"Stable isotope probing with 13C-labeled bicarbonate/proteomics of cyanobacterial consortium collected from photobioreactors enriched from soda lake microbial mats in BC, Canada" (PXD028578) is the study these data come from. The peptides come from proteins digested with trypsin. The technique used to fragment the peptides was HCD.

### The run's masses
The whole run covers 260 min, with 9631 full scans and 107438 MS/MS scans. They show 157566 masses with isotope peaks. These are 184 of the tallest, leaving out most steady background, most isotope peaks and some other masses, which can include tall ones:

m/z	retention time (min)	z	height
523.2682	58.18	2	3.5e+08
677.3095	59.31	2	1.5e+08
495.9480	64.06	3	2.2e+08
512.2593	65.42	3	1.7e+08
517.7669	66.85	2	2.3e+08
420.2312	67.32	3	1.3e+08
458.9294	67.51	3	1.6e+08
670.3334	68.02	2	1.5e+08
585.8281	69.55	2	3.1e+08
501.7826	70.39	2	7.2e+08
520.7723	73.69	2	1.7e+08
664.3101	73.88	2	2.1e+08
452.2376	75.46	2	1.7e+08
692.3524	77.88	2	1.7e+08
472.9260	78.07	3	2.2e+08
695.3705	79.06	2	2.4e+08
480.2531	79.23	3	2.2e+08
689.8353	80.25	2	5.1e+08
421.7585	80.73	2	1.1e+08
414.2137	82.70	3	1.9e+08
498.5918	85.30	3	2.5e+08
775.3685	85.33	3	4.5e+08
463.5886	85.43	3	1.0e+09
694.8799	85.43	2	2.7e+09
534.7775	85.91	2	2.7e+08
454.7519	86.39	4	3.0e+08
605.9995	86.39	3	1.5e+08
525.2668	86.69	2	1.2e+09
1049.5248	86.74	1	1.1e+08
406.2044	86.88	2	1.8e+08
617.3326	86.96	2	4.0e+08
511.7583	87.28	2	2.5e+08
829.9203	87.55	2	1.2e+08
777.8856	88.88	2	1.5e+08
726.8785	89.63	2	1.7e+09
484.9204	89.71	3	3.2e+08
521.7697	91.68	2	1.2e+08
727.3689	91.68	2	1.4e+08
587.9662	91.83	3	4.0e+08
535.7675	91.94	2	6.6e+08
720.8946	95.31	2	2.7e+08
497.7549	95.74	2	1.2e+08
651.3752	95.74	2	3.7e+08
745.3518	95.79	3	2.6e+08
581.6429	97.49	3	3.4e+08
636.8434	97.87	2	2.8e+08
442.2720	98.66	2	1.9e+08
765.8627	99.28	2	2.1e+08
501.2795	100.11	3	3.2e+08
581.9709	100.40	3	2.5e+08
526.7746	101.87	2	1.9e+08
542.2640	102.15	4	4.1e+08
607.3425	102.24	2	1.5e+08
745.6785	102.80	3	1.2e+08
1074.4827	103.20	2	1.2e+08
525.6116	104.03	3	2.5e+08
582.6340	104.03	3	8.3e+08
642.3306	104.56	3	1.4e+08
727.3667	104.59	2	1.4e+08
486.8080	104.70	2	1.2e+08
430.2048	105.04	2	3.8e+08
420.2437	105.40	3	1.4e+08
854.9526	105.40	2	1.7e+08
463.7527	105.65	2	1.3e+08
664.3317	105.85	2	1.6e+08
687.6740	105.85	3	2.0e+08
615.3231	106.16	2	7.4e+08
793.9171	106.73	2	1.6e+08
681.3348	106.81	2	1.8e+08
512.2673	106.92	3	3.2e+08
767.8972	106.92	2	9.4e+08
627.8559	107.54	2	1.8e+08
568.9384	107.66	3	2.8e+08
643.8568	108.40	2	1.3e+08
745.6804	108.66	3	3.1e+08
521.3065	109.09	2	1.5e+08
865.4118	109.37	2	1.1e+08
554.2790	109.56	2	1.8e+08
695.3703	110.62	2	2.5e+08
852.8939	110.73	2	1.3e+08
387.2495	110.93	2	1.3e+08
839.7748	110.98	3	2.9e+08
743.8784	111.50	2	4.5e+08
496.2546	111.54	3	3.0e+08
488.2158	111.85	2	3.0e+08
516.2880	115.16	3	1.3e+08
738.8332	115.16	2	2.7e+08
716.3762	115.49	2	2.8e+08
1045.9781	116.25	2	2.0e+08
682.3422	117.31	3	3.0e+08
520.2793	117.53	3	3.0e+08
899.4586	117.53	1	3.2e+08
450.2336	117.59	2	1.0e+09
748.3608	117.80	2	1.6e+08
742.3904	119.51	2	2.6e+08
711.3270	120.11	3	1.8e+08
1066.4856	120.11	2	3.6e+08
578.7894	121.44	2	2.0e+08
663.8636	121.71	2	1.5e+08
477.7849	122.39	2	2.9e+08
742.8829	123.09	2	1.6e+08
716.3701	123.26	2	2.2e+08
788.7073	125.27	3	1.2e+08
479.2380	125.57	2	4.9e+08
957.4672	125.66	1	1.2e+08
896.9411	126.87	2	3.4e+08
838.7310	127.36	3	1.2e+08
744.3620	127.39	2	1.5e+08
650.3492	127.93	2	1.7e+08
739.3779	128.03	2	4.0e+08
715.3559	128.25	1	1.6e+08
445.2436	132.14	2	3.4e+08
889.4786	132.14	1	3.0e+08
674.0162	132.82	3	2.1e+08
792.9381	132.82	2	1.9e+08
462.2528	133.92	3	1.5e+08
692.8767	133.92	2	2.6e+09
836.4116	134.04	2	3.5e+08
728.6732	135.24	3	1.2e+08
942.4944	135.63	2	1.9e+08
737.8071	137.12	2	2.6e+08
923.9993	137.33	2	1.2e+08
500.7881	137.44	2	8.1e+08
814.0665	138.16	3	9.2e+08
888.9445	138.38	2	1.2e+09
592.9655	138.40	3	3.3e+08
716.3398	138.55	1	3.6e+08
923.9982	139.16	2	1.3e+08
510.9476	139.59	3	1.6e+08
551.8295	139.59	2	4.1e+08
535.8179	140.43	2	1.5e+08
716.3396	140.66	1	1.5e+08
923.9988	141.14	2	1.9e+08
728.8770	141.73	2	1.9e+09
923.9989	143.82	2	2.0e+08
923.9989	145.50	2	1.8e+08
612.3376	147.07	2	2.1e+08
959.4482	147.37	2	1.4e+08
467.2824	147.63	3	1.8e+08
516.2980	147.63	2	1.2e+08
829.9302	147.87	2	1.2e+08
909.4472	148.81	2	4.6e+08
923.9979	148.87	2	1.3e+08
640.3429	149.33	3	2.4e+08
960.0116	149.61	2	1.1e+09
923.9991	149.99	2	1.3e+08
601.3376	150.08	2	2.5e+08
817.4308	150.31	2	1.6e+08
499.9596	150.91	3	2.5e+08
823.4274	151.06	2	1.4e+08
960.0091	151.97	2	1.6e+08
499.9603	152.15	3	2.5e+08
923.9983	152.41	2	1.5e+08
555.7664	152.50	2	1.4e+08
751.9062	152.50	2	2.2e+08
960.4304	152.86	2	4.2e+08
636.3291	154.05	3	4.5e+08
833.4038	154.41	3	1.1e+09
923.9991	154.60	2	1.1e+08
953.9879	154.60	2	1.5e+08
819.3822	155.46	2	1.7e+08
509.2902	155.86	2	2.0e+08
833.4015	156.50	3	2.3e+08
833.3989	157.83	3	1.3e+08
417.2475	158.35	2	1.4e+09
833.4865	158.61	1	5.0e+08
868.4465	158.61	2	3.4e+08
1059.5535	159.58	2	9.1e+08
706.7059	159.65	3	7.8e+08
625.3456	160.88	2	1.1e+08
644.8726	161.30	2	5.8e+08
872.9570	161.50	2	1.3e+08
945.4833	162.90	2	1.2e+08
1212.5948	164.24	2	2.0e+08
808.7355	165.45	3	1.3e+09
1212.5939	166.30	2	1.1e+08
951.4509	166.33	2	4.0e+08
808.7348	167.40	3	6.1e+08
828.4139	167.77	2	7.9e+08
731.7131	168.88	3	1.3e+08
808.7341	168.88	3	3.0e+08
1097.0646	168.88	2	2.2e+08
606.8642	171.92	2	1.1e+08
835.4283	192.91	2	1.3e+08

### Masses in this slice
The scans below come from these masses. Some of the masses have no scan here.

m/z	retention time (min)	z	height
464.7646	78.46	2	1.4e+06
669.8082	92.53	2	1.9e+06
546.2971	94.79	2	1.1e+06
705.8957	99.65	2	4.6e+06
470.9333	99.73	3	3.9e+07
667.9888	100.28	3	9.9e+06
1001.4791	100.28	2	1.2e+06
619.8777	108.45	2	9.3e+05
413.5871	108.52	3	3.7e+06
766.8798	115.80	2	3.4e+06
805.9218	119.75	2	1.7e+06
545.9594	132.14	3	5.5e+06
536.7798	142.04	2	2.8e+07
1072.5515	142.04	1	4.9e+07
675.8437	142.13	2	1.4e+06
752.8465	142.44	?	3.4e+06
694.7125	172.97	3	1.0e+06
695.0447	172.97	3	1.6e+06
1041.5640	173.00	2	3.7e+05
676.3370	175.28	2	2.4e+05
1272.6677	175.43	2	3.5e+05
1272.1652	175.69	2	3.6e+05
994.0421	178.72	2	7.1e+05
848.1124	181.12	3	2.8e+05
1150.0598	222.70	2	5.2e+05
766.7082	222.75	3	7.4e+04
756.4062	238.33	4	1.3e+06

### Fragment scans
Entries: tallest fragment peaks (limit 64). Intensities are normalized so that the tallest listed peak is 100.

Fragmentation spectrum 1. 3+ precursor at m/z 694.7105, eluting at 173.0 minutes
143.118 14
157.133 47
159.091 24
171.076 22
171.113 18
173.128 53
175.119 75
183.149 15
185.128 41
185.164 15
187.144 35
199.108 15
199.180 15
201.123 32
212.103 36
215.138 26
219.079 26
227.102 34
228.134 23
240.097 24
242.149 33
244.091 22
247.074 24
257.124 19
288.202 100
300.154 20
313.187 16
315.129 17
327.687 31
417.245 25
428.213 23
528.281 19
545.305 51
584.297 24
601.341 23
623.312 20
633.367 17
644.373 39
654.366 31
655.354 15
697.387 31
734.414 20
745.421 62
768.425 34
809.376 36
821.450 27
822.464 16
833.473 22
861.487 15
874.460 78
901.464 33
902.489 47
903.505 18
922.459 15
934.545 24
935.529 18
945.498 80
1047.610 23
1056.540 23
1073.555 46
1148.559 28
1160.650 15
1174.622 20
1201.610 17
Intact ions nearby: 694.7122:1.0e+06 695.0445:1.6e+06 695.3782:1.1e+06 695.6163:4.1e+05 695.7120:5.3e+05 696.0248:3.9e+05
Peptide: IADQLGVALQQAETVQELR (prob. 0.99)
Fragment matches: 143.118: internal LG-CO | 157.133: a2 | 171.113: internal LG | 173.128: internal TV-CO | 175.119: y1 | 185.128: b2 | 201.123: internal TV | 228.134: internal VQ | 242.149: internal QL | 244.091: internal DQ | 257.124: internal QQ | 288.202: y2 | 300.154: b3 | 313.187: internal ALQ | 315.129: internal ADQ | 417.245: y3 | 428.213: b4 | 528.281: y4-NH3 | 545.305: y4 | 644.373: y5 | 697.387: b7 | 745.421: y6 | 768.425: b8 | 874.460: y7 | 945.498: y8 | 1056.540: y9-NH3 | 1073.555: y9 | 1201.610: y10

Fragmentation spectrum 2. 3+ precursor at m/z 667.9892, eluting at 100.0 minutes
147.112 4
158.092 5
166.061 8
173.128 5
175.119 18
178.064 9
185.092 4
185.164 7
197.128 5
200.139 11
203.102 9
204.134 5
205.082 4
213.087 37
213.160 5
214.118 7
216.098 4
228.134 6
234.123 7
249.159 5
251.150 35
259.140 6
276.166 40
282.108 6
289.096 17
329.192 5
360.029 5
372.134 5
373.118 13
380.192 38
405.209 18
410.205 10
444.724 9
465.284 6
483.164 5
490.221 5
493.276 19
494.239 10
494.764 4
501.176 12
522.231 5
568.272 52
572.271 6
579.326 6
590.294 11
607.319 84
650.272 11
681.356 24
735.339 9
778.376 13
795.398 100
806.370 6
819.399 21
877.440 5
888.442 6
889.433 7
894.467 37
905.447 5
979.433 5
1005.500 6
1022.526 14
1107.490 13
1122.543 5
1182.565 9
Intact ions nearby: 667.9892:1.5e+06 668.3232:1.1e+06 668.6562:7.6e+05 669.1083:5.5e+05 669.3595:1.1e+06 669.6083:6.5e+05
Peptide: IHEINPDC[Carbamidomethyl]QVNLYETR with an M+1 precursor (prob. 0.99)
Fragment matches: 158.092: y1-NH3 | 175.119: y1 | 185.092: internal PD-CO | 200.139: internal IN-CO | 213.087: internal PD | 214.118: internal VN | 228.134: internal IN | 251.150: b2 | 259.140: y2-NH3 | 276.166: y2 | 289.096: internal C[Carbamidomethyl]Q | 373.118: internal PDC[Carbamidomethyl] | 380.192: b3 | 405.209: y3 | 410.205: b7²⁺ | 465.284: a4 | 490.221: b8²⁺ | 493.276: b4 | 494.239: internal HEIN | 501.176: internal PDC[Carbamidomethyl]Q | 568.272: y4 | 579.326: a5 | 590.294: b5-NH3 | 607.319: b5 | 681.356: y5 | 778.376: y6-NH3 | 795.398: y6 | 819.399: b7 | 877.440: y7-NH3 | 894.467: y7 | 979.433: b8 | 1005.500: y8-NH3 | 1022.526: y8 | 1107.490: b9 | 1182.565: y9

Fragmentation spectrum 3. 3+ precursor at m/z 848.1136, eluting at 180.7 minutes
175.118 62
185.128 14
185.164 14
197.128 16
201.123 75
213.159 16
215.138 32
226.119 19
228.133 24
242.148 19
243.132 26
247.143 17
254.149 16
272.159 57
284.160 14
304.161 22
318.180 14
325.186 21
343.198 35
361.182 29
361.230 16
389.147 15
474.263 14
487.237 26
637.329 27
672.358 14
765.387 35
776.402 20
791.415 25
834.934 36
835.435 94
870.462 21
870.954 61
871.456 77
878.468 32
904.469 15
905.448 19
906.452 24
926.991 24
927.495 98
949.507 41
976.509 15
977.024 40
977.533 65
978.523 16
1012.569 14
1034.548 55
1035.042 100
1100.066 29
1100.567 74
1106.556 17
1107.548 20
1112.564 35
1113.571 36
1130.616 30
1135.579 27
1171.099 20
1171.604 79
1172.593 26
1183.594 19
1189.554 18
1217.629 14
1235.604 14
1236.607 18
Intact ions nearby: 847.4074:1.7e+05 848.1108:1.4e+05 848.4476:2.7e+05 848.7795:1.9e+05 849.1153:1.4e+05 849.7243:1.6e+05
Peptide: VQSGTIVGLGTGSTTAYAIQYIGER (prob. 0.90)
Fragment matches: 175.118: y1 | 228.133: b2 | 304.161: y2 | 361.182: y3 | 474.263: y4 | 637.329: y5 | 765.387: y6 | 878.468: y7 | 949.507: y8 | 1112.564: y9 | 1113.571: y9 13C

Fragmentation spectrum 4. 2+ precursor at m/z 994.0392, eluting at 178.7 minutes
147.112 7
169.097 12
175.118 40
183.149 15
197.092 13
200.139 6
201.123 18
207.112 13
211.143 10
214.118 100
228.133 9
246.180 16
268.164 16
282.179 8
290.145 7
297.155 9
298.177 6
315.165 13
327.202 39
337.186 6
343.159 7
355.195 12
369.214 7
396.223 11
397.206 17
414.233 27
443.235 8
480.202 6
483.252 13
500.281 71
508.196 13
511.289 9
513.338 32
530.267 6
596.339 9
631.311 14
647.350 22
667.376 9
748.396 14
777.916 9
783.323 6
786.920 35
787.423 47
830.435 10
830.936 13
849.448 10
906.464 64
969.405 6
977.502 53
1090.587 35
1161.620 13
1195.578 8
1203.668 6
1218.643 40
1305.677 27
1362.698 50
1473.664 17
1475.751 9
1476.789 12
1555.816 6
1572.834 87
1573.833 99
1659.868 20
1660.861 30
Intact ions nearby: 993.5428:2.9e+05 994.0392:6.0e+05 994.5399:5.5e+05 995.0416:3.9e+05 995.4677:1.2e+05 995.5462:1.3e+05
Peptide: VNISPLGSGALAGTTFPIDR with an M+1 precursor (prob. 0.99)
Fragment matches: 175.118: y1 | 183.149: internal PL-CO | 197.092: b2-NH3 | 200.139: internal NI-CO | 201.123: internal IS | 211.143: internal PL | 214.118: b2 | 228.133: internal NI | 268.164: internal PLG | 290.145: y2 | 297.155: internal NIS-H2O | 298.177: internal ISP | 315.165: internal NIS | 327.202: b3 | 355.195: internal SPLG | 396.223: b4-H2O | 397.206: b4-NH3 | 414.233: b4 | 483.252: y4-NH3 | 500.281: y4 | 511.289: b5 | 647.350: y5 | 748.396: y6 | 777.916: y16-H2O²⁺ | 786.920: y16²⁺ | 787.423: y16²⁺ 13C | 830.435: y17²⁺ | 830.936: y17²⁺ 13C | 849.448: y7 | 906.464: y8 | 977.502: y9 | 1090.587: y10 | 1161.620: y11 | 1218.643: y12 | 1305.677: y13 | 1362.698: y14 | 1555.816: y16-NH3 | 1572.834: y16 | 1573.833: y16 13C | 1659.868: y17 | 1660.861: y17 13C

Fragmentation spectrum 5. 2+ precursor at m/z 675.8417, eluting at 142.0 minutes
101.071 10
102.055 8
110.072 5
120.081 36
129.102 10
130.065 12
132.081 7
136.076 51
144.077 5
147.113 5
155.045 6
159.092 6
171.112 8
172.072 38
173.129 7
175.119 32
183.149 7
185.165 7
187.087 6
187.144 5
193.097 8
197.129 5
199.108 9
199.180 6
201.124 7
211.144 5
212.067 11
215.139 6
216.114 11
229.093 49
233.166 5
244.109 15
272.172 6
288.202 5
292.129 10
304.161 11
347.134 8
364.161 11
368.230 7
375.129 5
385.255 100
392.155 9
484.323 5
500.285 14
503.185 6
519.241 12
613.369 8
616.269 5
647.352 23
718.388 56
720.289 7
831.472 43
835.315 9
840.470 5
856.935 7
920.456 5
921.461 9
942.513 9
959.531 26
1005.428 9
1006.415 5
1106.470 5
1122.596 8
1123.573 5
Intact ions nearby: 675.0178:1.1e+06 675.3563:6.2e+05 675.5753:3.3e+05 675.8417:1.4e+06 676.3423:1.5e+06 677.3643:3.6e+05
Peptide: NGGYQLAFDPIR (prob. 0.99)
Fragment matches: 101.071: imm. Q | 120.081: imm. F | 136.076: imm. Y | 144.077: a2 | 155.045: b2-NH3 | 172.072: b2 | 175.119: y1 | 183.149: internal PI-CO | 211.144: internal PI | 212.067: b3-NH3 | 229.093: b3 | 288.202: y2 | 292.129: internal YQ | 364.161: a4 | 368.230: y3-NH3 | 375.129: b4-NH3 | 385.255: y3 | 392.155: b4 | 500.285: y4 | 503.185: b5-NH3 | 616.269: b6-NH3 | 647.352: y5 | 718.388: y6 | 831.472: y7 | 942.513: y8-NH3 | 959.531: y8 | 1122.596: y9

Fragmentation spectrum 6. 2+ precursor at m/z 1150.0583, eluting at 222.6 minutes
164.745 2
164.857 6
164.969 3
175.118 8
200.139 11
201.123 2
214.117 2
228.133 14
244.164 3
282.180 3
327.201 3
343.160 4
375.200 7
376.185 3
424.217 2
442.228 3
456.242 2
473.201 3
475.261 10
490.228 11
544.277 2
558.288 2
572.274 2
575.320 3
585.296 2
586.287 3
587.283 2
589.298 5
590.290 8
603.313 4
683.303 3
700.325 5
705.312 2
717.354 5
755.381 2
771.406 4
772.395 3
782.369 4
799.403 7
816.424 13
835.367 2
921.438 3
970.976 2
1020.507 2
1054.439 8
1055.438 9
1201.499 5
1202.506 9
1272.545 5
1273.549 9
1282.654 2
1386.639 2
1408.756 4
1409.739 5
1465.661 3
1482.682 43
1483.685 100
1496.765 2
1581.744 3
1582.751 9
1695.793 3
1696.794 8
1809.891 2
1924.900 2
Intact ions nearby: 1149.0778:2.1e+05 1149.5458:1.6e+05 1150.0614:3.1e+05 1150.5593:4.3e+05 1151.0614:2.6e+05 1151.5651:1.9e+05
Peptide: NLFDLNVPIAFGYEDDTAQR with an M+1 precursor (prob. 0.99)
Fragment matches: 175.118: y1 | 200.139: a2 | 214.117: internal NV | 228.133: b2 | 282.180: internal PIA | 327.201: internal LNV | 343.160: internal DLN | 375.200: b3 | 376.185: internal LFD | 442.228: internal DLNV | 473.201: b4-NH3 | 475.261: y4 | 490.228: b4 | 572.274: y5-H2O | 575.320: a5 | 585.296: b5-H2O | 586.287: b5-NH3 | 590.290: y5 | 603.313: b5 | 700.325: b6-NH3 | 705.312: y6 | 717.354: b6 | 782.369: y14-H2O²⁺ | 799.403: b7-NH3 | 816.424: b7 | 1054.439: y9 | 1055.438: y9 13C | 1201.499: y10 | 1202.506: y10 13C | 1272.545: y11 | 1273.549: y11 13C | 1465.661: y13-NH3 | 1482.682: y13 | 1483.685: y13 13C | 1581.744: y14 | 1582.751: y14 13C | 1695.793: y15 | 1696.794: y15 13C | 1924.900: b17

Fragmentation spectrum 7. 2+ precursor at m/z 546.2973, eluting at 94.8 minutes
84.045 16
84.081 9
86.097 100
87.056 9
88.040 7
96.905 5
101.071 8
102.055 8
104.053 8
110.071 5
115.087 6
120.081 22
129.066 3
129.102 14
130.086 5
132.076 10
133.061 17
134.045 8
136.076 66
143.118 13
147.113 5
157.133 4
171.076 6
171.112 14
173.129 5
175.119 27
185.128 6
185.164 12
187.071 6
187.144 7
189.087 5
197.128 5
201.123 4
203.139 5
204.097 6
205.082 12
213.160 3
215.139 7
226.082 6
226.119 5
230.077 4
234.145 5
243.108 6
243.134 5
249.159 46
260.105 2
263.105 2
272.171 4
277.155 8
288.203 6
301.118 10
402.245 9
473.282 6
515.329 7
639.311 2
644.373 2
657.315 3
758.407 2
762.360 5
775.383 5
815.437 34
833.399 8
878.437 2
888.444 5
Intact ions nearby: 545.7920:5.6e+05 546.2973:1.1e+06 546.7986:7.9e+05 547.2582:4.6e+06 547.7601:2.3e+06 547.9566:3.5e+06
Peptide: YLGNELGAVR (prob. 0.99)
Fragment matches: 84.045: imm. E-H2O | 86.097: imm. L/I | 87.056: imm. N | 101.071: internal GA-CO | 102.055: imm. E | 129.066: internal GA | 136.076: imm. Y | 143.118: internal LG-CO | 171.112: internal LG | 175.119: y1 | 215.139: internal EL-CO | 243.134: internal EL | 249.159: a2 | 277.155: b2 | 402.245: y4 | 515.329: y5 | 644.373: y6 | 758.407: y7 | 815.437: y8

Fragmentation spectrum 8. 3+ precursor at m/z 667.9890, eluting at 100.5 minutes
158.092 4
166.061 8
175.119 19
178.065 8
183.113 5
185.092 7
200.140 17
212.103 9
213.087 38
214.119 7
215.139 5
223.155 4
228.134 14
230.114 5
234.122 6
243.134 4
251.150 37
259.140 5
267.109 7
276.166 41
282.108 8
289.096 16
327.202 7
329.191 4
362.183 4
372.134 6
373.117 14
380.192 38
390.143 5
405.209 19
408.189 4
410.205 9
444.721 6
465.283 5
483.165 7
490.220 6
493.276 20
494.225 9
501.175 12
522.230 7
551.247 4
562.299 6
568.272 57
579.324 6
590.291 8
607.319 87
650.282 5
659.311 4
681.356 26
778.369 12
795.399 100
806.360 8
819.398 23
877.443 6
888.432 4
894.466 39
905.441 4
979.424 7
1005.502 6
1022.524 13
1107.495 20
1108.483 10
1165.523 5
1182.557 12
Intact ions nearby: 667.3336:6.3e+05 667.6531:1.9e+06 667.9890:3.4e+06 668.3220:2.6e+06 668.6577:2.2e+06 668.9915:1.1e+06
Peptide: IHEINPDC[Carbamidomethyl]QVNLYETR with an M+1 precursor (prob. 0.99)
Fragment matches: 158.092: y1-NH3 | 175.119: y1 | 185.092: internal PD-CO | 200.140: internal IN-CO | 212.103: internal NP | 213.087: internal PD | 214.119: internal VN | 215.139: internal EI-CO | 223.155: a2 | 228.134: internal IN | 243.134: internal EI | 251.150: b2 | 259.140: y2-NH3 | 267.109: internal HE | 276.166: y2 | 289.096: internal C[Carbamidomethyl]Q | 327.202: internal VNL | 362.183: b3-H2O | 373.117: internal PDC[Carbamidomethyl] | 380.192: b3 | 405.209: y3 | 410.205: b7²⁺ | 465.283: a4 | 490.220: b8²⁺ | 493.276: b4 | 501.175: internal PDC[Carbamidomethyl]Q | 551.247: y4-NH3 | 568.272: y4 | 579.324: a5 | 590.291: b5-NH3 | 607.319: b5 | 681.356: y5 | 778.369: y6-NH3 | 795.399: y6 | 819.398: b7 | 877.443: y7-NH3 | 894.466: y7 | 979.424: b8 | 1005.502: y8-NH3 | 1022.524: y8 | 1107.495: b9 | 1165.523: y9-NH3 | 1182.557: y9

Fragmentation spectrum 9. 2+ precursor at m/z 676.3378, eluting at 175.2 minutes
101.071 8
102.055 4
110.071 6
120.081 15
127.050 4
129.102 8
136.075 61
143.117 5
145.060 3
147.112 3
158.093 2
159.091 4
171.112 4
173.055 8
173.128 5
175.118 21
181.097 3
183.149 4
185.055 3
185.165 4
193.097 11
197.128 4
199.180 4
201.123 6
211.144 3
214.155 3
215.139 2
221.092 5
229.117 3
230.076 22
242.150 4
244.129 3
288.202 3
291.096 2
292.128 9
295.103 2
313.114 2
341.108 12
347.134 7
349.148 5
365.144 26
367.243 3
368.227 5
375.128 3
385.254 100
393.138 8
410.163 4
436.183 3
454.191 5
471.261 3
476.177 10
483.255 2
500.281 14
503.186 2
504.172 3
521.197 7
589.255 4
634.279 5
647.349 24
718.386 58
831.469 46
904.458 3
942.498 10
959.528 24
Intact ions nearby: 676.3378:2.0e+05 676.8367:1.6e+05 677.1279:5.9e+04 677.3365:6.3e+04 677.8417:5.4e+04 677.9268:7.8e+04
Compared with scan 5, the neutral mass is about 0.99 Da heavier. Shared peaks include scan 5's y1, y2, y3, y4, y5, y6, y7 and y8. Moved by the same mass: that scan's b4 to 393.138.
Peptide: N[Deamidated]GGYQLAFDPIR (prob. 0.99)
Fragment matches: 101.071: imm. Q | 120.081: imm. F | 136.075: imm. Y | 145.060: a2 | 158.093: y1-NH3 | 173.055: b2 | 175.118: y1 | 183.149: internal PI-CO | 193.097: internal GY-CO | 211.144: internal PI | 214.155: internal QL-CO | 221.092: internal GY | 230.076: b3 | 242.150: internal QL | 288.202: y2 | 292.128: internal YQ | 349.148: internal GYQ | 365.144: a4 | 367.243: y3-H2O | 368.227: y3-NH3 | 375.128: b4-H2O | 385.254: y3 | 393.138: b4 | 471.261: y8-H2O²⁺ | 483.255: y4-NH3 | 500.281: y4 | 503.186: b5-H2O | 504.172: b5-NH3 | 521.197: b5 | 634.279: b6 | 647.349: y5 | 718.386: y6 | 831.469: y7 | 942.498: y8-NH3 | 959.528: y8

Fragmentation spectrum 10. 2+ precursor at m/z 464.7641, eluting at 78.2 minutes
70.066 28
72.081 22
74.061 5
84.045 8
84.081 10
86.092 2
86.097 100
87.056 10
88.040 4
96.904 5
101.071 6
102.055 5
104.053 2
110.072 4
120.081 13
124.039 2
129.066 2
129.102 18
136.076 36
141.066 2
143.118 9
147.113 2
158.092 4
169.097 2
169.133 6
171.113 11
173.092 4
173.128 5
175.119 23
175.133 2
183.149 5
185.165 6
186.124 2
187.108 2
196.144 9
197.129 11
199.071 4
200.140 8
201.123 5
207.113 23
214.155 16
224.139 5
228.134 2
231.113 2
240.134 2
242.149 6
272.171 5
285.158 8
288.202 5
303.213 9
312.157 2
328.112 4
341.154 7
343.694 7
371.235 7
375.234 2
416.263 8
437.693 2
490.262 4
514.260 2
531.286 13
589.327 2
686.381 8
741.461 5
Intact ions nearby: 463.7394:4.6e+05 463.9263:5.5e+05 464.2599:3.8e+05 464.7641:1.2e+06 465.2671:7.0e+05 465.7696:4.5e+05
Peptide: LGNIDQIR (prob. 0.99)
Fragment matches: 84.045: imm. Q-NH3 | 86.097: imm. L/I | 87.056: imm. N | 88.040: imm. D | 101.071: imm. Q | 143.118: a2 | 158.092: y1-NH3 | 171.113: b2 | 175.119: y1 | 285.158: b3 | 288.202: y2 | 416.263: y3 | 514.260: y4-NH3 | 531.286: y4

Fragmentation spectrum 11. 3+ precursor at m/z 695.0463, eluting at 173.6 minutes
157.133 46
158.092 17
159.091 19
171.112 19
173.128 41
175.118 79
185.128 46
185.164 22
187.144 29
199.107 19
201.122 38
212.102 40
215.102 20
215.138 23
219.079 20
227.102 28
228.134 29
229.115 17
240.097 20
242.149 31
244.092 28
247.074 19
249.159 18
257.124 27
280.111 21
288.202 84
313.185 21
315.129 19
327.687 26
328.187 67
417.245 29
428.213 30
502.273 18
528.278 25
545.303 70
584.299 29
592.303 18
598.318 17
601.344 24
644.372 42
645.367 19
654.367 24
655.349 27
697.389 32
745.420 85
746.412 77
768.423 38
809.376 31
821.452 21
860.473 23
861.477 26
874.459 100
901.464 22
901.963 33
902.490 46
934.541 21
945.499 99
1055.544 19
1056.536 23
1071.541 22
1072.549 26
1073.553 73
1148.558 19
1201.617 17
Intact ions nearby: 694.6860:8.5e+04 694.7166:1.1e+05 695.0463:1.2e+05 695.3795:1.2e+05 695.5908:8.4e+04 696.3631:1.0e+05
Peptide: IADQLGVALQQAETVQELR with an M+1 precursor (prob. 0.99)
Fragment matches: 157.133: a2 | 158.092: y1-NH3 | 171.112: internal LG | 173.128: internal TV-CO | 175.118: y1 | 185.128: b2 | 201.122: internal TV | 228.134: internal VQ | 242.149: internal QL | 244.092: internal DQ | 257.124: internal QQ | 288.202: y2 | 313.185: internal ALQ | 315.129: internal ADQ | 417.245: y3 | 428.213: b4 | 528.278: y4-NH3 | 545.303: y4 | 592.303: y10-H2O²⁺ | 598.318: b6 | 644.372: y5 | 697.389: b7 | 745.420: y6 | 768.423: b8 | 874.459: y7 | 945.499: y8 | 1055.544: y9-H2O | 1056.536: y9-NH3 | 1073.553: y9 | 1201.617: y10

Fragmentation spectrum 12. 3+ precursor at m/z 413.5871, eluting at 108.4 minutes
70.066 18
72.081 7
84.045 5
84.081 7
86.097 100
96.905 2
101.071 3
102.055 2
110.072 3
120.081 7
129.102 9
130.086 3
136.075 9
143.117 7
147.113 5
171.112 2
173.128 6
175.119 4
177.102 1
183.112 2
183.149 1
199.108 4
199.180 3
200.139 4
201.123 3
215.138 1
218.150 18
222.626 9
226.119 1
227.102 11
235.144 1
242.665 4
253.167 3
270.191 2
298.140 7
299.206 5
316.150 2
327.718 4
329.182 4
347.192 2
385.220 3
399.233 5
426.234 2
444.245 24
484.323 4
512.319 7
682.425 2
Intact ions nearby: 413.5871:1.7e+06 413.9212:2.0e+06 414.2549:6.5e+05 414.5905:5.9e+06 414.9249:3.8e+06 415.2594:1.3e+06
Peptide: LRELLGLPEAK (prob. 0.99)
Fragment matches: 70.066: imm. P | 84.045: imm. E-H2O | 84.081: imm. K-NH3 | 86.097: imm. L/I | 102.055: imm. E | 129.102: y1-H2O | 130.086: y1-NH3 | 143.117: internal LG-CO | 147.113: y1 | 171.112: internal LG | 199.108: internal PE-CO | 200.139: y2-H2O | 201.123: y2-NH3 | 218.150: y2 | 222.626: y4²⁺ | 227.102: internal PE | 253.167: b2-NH3 | 270.191: b2 | 298.140: internal PEA | 329.182: y3-H2O | 347.192: y3 | 399.233: b3 | 426.234: y4-H2O | 444.245: y4 | 484.323: a4 | 512.319: b4 | 682.425: b6

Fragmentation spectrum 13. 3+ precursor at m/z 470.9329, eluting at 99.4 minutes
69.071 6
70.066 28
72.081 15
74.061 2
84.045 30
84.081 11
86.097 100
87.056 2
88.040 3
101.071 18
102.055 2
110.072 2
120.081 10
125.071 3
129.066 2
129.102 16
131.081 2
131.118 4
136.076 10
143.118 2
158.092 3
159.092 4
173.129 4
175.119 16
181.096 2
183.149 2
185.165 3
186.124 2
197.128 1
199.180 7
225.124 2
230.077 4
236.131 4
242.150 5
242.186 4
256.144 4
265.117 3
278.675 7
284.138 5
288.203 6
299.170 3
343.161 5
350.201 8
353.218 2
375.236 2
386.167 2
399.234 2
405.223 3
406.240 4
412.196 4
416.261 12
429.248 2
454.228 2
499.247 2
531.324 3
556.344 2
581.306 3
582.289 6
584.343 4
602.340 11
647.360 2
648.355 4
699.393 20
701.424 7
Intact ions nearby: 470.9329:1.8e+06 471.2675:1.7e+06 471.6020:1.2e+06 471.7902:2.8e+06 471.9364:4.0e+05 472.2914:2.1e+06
Peptide: LKNDIQPWQLR (prob. 0.99)
Fragment matches: 70.066: imm. P | 84.045: imm. Q-NH3 | 84.081: imm. K-NH3 | 86.097: imm. L/I | 87.056: imm. N | 88.040: imm. D | 101.071: imm. Q | 158.092: y1-NH3 | 159.092: imm. W | 175.119: y1 | 230.077: internal ND | 236.131: b4²⁺ | 242.150: internal IQ | 242.186: b2 | 256.144: internal PW-CO | 284.138: internal PW | 288.203: y2 | 343.161: internal NDI | 350.201: y5²⁺ | 399.234: y3-NH3 | 412.196: internal QPW | 416.261: y3 | 454.228: b4-NH3 | 556.344: a5 | 584.343: b5 | 602.340: y4 | 699.393: y5

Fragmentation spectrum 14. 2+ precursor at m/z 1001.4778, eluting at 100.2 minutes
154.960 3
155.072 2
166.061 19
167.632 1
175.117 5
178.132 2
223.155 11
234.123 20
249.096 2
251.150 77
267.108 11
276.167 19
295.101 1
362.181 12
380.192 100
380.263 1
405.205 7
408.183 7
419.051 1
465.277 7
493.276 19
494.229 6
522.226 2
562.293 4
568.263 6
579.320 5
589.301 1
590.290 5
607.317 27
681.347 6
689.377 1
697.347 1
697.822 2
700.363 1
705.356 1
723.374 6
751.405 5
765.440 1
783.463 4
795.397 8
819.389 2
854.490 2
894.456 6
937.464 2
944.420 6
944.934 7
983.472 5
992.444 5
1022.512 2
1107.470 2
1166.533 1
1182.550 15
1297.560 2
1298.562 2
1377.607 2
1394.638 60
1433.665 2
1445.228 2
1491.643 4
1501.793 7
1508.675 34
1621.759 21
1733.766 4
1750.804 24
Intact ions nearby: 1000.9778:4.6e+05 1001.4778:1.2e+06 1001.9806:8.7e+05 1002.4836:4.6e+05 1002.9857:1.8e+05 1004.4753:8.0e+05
Peptide: IHEINPDC[Carbamidomethyl]QVNLYETR with an M+1 precursor (prob. 0.99)
Fragment matches: 175.117: y1 | 223.155: a2 | 249.096: internal HE-H2O | 251.150: b2 | 267.108: internal HE | 276.167: y2 | 362.181: b3-H2O | 380.192: b3 | 405.205: y3 | 465.277: a4 | 493.276: b4 | 494.229: internal HEIN | 568.263: y4 | 579.320: a5 | 589.301: b5-H2O | 590.290: b5-NH3 | 607.317: b5 | 681.347: y5 | 697.822: y11²⁺ | 795.397: y6 | 819.389: b7 | 894.456: y7 | 944.420: y15²⁺ | 992.444: p-NH3²⁺ | 1022.512: y8 | 1107.470: b9 | 1182.550: y9 | 1297.560: y10 | 1298.562: y10 13C | 1377.607: y11-NH3 | 1394.638: y11 | 1433.665: b12 | 1491.643: y12-NH3 | 1508.675: y12 | 1621.759: y13 | 1733.766: y14-NH3 | 1750.804: y14

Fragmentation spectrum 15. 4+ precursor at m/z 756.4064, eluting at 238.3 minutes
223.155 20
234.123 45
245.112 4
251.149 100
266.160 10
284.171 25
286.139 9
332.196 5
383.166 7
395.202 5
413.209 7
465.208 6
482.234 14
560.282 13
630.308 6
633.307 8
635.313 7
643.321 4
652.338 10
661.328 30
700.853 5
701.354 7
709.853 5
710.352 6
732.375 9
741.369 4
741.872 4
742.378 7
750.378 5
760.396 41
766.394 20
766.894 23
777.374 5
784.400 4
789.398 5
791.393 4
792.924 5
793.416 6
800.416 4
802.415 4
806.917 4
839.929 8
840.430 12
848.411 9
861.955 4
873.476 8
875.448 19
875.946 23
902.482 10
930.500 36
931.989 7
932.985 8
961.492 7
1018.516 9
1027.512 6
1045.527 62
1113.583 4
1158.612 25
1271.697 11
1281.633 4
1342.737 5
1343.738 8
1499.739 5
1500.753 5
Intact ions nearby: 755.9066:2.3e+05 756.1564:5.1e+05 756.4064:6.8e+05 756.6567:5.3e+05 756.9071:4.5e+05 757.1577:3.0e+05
Peptide: LQFLIDVGLDYLTLDRSAATLSGGEAQR (prob. 0.35); something unlisted (prob. 0.65)
Fragment matches: 560.282: y5 | 652.338: y13²⁺ | 700.853: y14-H2O²⁺ | 701.354: y14-H2O²⁺ 13C | 709.853: y14²⁺ | 710.352: y14²⁺ 13C | 766.394: y15²⁺ | 766.894: y15²⁺ 13C | 873.476: y17²⁺

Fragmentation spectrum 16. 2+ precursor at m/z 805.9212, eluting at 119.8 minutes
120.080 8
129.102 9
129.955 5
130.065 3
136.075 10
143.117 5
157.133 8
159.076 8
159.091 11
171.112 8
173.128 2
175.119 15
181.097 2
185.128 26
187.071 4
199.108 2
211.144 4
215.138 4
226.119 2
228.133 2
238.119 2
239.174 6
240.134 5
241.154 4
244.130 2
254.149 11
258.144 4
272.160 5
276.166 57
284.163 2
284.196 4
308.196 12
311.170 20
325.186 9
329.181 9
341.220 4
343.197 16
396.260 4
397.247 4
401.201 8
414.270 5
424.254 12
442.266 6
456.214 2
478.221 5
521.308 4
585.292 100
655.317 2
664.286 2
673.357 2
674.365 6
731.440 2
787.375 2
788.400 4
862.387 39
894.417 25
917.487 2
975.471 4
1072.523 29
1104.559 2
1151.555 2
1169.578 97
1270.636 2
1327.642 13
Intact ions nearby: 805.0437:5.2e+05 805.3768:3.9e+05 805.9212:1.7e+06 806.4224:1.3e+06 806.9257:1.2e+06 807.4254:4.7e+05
Peptide: IAVGTPPLPTGESDTR (prob. 0.99)
Fragment matches: 143.117: internal AV-CO | 157.133: a2 | 159.076: internal GT | 171.112: internal AV | 175.119: y1 | 181.097: internal TP-H2O | 185.128: b2 | 187.071: internal GE | 199.108: internal TP | 211.144: internal PL | 228.133: internal AVG | 240.134: internal VGT-H2O | 258.144: internal VGT | 276.166: y2 | 284.196: b3 | 308.196: internal PPL | 329.181: internal AVGT | 341.220: b4 | 414.270: a5 | 424.254: b5-H2O | 442.266: b5 | 478.221: y4 | 521.308: b6-H2O | 585.292: y11²⁺ | 655.317: y13-H2O²⁺ | 664.286: y6 | 731.440: b8-H2O | 862.387: y8 | 975.471: y9 | 1072.523: y10 | 1169.578: y11 | 1327.642: y13

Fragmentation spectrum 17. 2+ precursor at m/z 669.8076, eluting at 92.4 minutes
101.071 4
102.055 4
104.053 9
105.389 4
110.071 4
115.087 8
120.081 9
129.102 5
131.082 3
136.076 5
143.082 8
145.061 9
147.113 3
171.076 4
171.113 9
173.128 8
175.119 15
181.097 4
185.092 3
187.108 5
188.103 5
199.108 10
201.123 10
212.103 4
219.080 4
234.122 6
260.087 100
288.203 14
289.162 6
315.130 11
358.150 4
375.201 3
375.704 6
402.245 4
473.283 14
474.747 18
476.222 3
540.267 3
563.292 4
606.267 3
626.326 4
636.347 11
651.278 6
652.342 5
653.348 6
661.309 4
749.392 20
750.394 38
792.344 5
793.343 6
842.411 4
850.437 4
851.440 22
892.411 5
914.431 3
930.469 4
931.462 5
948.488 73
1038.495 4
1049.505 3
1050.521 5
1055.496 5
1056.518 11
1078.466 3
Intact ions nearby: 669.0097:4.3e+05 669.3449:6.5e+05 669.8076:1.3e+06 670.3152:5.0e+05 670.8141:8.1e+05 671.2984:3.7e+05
Peptide: SGDMPTNYANLR (prob. 0.99)
Fragment matches: 104.053: imm. M | 136.076: imm. Y | 145.061: b2 | 171.113: internal PT-CO | 175.119: y1 | 181.097: internal PT-H2O | 199.108: internal PT | 260.087: b3 | 288.203: y2 | 402.245: y3 | 473.283: y4 | 474.747: y8²⁺ | 540.267: y9²⁺ | 636.347: y5 | 750.394: y6 | 851.440: y7 | 930.469: y8-H2O | 931.462: y8-NH3 | 948.488: y8

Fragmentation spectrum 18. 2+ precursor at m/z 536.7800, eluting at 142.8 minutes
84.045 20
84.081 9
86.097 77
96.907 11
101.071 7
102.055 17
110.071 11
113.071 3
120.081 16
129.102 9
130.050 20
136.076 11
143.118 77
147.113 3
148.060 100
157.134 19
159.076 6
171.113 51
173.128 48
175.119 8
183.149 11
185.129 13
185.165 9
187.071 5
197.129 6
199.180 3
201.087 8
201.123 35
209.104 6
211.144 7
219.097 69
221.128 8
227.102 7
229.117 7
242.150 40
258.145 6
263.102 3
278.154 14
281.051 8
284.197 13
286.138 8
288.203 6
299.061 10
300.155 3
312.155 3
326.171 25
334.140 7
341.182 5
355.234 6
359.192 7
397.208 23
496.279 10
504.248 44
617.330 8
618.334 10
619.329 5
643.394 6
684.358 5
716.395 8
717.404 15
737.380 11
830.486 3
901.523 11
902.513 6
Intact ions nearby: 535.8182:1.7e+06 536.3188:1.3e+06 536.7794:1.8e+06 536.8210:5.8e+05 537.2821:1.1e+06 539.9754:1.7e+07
Peptide: SLGTPIDAVAE (prob. 0.99)
Fragment matches: 84.045: imm. E-H2O | 86.097: imm. L/I | 102.055: imm. E | 130.050: y1-H2O | 148.060: y1 | 173.128: a2 | 201.087: y2-H2O | 201.123: b2 | 219.097: y2 | 242.150: internal AVA | 258.145: b3 | 286.138: internal DAV | 300.155: y3-H2O | 326.171: internal PID | 341.182: b4-H2O | 359.192: b4 | 397.208: internal PIDA | 496.279: internal PIDAV | 684.358: b7 | 737.380: b8-H2O

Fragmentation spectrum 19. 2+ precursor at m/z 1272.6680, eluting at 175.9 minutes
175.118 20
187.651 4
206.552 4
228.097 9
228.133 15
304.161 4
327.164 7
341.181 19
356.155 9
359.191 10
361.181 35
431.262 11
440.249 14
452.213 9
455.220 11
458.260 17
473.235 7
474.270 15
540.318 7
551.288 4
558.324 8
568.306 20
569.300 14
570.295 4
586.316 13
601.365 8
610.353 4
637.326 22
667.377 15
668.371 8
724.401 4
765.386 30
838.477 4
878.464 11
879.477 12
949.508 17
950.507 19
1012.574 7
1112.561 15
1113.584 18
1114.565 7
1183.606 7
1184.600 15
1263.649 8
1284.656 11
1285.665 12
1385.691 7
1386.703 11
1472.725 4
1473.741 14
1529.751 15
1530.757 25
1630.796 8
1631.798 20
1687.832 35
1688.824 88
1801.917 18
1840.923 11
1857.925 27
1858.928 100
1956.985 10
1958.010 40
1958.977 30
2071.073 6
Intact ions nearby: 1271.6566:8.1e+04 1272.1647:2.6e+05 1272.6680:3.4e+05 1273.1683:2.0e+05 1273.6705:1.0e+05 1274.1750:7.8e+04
Peptide: VQSGTIVGLGTGSTTAYAIQYIGER with an M+2 precursor (prob. 0.99)
Fragment matches: 175.118: y1 | 228.133: b2 | 304.161: y2 | 359.191: internal SGTI | 361.181: y3 | 455.220: b5-H2O | 473.235: b5 | 474.270: y4 | 558.324: a6 | 568.306: b6-H2O | 586.316: b6 | 637.326: y5 | 667.377: b7-H2O | 724.401: b8-H2O | 765.386: y6 | 878.464: y7 | 949.508: y8 | 950.507: y8 13C | 1112.561: y9 | 1114.565: y22²⁺ | 1183.606: y10 | 1184.600: y10 13C | 1284.656: y11 | 1285.665: y11 13C | 1385.691: y12 | 1386.703: y12 13C | 1472.725: y13 | 1473.741: y13 13C | 1529.751: y14 | 1530.757: y14 13C | 1630.796: y15 | 1631.798: y15 13C | 1687.832: y16 | 1688.824: y16 13C | 1840.923: y18-NH3 | 1857.925: y18 | 1858.928: y18 13C | 1956.985: y19

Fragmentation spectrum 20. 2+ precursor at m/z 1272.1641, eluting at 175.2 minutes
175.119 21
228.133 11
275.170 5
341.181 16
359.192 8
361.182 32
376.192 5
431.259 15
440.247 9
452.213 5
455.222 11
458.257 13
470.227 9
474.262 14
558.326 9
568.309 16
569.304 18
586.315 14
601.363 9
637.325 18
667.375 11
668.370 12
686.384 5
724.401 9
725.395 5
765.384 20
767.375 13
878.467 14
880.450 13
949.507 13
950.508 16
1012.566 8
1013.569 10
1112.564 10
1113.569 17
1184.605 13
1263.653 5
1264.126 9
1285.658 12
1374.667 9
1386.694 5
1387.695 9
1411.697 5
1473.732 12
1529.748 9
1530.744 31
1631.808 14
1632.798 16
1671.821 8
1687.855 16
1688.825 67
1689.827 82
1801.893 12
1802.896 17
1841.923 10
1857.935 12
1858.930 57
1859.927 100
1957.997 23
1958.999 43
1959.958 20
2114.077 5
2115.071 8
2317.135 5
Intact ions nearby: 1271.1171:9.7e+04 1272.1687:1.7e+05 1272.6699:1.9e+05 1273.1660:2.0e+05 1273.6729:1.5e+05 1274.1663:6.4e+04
Peptide: VQSGTIVGLGTGSTTAYAIQYIGER with an M+1 precursor (prob. 0.55); VQSGTIVGLGTGSTTAYAIQ[Deamidated]YIGER (prob. 0.45)
The 1 Da shift has two readings: isotope or deamidation.
Fragment matches, taking the likeliest candidate: 175.119: y1 | 228.133: b2 | 359.192: internal SGTI | 361.182: y3 | 455.222: b5-H2O | 474.262: y4 | 568.309: b6-H2O | 586.315: b6 | 637.325: y5 | 667.375: b7-H2O | 724.401: b8-H2O | 765.384: y6 | 878.467: y7 | 949.507: y8 | 950.508: y8 13C | 1013.569: b11 | 1112.564: y9 | 1113.569: y9 13C | 1529.748: y14 | 1530.744: y14 13C | 1857.935: y18 | 1858.930: y18 13C | 1859.927: y18 13C2

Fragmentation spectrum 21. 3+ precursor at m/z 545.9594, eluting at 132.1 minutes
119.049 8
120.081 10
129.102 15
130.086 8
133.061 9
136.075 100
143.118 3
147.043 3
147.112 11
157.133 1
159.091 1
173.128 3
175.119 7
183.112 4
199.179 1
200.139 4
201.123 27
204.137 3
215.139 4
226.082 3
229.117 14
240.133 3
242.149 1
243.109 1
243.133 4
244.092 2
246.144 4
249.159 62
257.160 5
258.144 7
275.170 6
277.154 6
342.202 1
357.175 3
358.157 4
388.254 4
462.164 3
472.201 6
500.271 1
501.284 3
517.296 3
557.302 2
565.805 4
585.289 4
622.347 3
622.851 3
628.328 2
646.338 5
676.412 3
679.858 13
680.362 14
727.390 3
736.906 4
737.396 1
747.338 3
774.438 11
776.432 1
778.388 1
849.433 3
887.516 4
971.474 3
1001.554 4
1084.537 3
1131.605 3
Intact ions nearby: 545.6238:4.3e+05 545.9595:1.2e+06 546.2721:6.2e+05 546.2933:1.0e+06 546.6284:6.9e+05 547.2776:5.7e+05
Peptide: YIDLENIKEEIQK with an M+1 precursor (prob. 0.90)
Fragment matches: 129.102: y1-H2O | 130.086: y1-NH3 | 136.075: imm. Y | 147.112: y1 | 201.123: internal ID-CO | 215.139: internal LE-CO | 226.082: internal EN-H2O | 229.117: internal ID | 242.149: internal IQ | 243.133: internal LE | 244.092: internal EN | 249.159: a2 | 257.160: y2-H2O | 258.144: y2-NH3 | 275.170: y2 | 277.154: b2 | 342.202: internal IDL | 357.175: internal LEN | 358.157: internal DLE | 388.254: y3 | 472.201: internal DLEN | 500.271: y4-NH3 | 501.284: y8²⁺ | 517.296: y4 | 565.805: y9²⁺ | 622.347: y10²⁺ | 622.851: y10²⁺ 13C | 628.328: y5-H2O | 646.338: y5 | 679.858: y11²⁺ | 680.362: y11²⁺ 13C | 727.390: y12-H2O²⁺ | 774.438: y6 | 887.516: y7 | 1001.554: y8

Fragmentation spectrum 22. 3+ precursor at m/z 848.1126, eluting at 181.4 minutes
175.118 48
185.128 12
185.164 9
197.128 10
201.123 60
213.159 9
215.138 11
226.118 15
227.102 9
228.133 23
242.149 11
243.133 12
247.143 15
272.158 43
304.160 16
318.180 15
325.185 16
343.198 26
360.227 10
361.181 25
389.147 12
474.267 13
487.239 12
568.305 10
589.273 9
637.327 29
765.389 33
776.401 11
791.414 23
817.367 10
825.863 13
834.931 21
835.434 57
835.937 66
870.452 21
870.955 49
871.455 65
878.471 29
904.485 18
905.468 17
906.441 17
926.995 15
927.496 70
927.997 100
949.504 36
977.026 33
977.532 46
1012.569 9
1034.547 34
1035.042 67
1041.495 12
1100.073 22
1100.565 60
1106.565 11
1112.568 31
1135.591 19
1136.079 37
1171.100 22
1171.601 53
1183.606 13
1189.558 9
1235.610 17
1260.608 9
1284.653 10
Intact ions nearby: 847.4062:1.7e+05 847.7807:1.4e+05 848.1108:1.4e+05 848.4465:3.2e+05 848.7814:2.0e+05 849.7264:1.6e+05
Same precursor as scan 3. Shared peaks include scan 3's y2, y3, y4, y5, y6, y7, y8 and y9.
Peptide: VQSGTIVGLGTGSTTAYAIQYIGER (prob. 0.99)
Fragment matches: 175.118: y1 | 228.133: b2 | 304.160: y2 | 361.181: y3 | 474.267: y4 | 568.305: b6-H2O | 637.327: y5 | 765.389: y6 | 878.471: y7 | 949.504: y8 | 1112.568: y9 | 1183.606: y10 | 1284.653: y11

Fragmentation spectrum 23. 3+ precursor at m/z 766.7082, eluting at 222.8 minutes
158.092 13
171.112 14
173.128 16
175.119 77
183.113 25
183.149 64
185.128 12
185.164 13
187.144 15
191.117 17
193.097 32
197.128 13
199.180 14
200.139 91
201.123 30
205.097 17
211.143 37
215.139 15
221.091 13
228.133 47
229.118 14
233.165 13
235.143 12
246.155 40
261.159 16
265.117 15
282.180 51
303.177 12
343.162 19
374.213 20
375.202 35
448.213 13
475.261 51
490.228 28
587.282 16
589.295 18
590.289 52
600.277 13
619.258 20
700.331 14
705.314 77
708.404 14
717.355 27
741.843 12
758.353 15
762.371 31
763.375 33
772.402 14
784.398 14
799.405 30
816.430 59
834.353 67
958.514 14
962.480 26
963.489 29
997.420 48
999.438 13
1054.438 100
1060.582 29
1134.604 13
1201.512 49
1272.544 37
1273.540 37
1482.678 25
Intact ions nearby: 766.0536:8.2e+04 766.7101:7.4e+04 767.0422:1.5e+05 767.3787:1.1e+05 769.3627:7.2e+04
Peptide: NLFDLNVPIAFGYEDDTAQR (prob. 0.99)
Fragment matches: 158.092: y1-NH3 | 175.119: y1 | 183.149: internal PI-CO | 185.128: internal IA | 193.097: internal GY-CO | 197.128: internal VP | 200.139: a2 | 201.123: internal DL-CO | 205.097: internal FG | 211.143: internal PI | 221.091: internal GY | 228.133: b2 | 229.118: internal DL | 233.165: internal LF-CO | 261.159: internal LF | 282.180: internal PIA | 303.177: y2 | 343.162: internal DLN | 374.213: y3 | 375.202: b3 | 475.261: y4 | 490.228: b4 | 590.289: y5 | 700.331: b6-NH3 | 705.314: y6 | 717.355: b6 | 741.843: y13²⁺ | 816.430: b7 | 834.353: y7 | 997.420: y8 | 1054.438: y9 | 1201.512: y10 | 1272.544: y11 | 1273.540: y11 13C | 1482.678: y13

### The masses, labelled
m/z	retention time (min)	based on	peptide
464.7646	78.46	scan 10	LGNIDQIR
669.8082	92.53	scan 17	SGDMPTNYANLR
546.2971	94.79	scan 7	YLGNELGAVR
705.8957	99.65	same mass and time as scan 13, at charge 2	LKNDIQPWQLR
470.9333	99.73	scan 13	LKNDIQPWQLR
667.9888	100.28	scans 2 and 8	IHEINPDC[Carbamidomethyl]QVNLYETR with an M+1 precursor
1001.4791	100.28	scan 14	IHEINPDC[Carbamidomethyl]QVNLYETR with an M+1 precursor
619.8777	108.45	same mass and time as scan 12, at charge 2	LRELLGLPEAK
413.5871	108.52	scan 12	LRELLGLPEAK
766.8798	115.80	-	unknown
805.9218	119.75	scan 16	IAVGTPPLPTGESDTR
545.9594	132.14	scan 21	YIDLENIKEEIQK with an M+1 precursor
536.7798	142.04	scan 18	SLGTPIDAVAE
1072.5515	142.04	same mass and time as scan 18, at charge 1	SLGTPIDAVAE
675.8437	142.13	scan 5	NGGYQLAFDPIR
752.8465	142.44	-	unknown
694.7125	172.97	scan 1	IADQLGVALQQAETVQELR
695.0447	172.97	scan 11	IADQLGVALQQAETVQELR with an M+1 precursor
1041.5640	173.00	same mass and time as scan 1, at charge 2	IADQLGVALQQAETVQELR
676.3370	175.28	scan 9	N[Deamidated]GGYQLAFDPIR
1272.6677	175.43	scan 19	VQSGTIVGLGTGSTTAYAIQYIGER with an M+2 precursor
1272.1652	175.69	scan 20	VQSGTIVGLGTGSTTAYAIQYIGER with an M+1 precursor (uncertain)
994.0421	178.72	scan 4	VNISPLGSGALAGTTFPIDR with an M+1 precursor
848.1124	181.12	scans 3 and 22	VQSGTIVGLGTGSTTAYAIQYIGER
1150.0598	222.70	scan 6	NLFDLNVPIAFGYEDDTAQR with an M+1 precursor
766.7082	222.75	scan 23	NLFDLNVPIAFGYEDDTAQR
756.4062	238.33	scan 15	LQFLIDVGLDYLTLDRSAATLSGGEAQR (only a guess)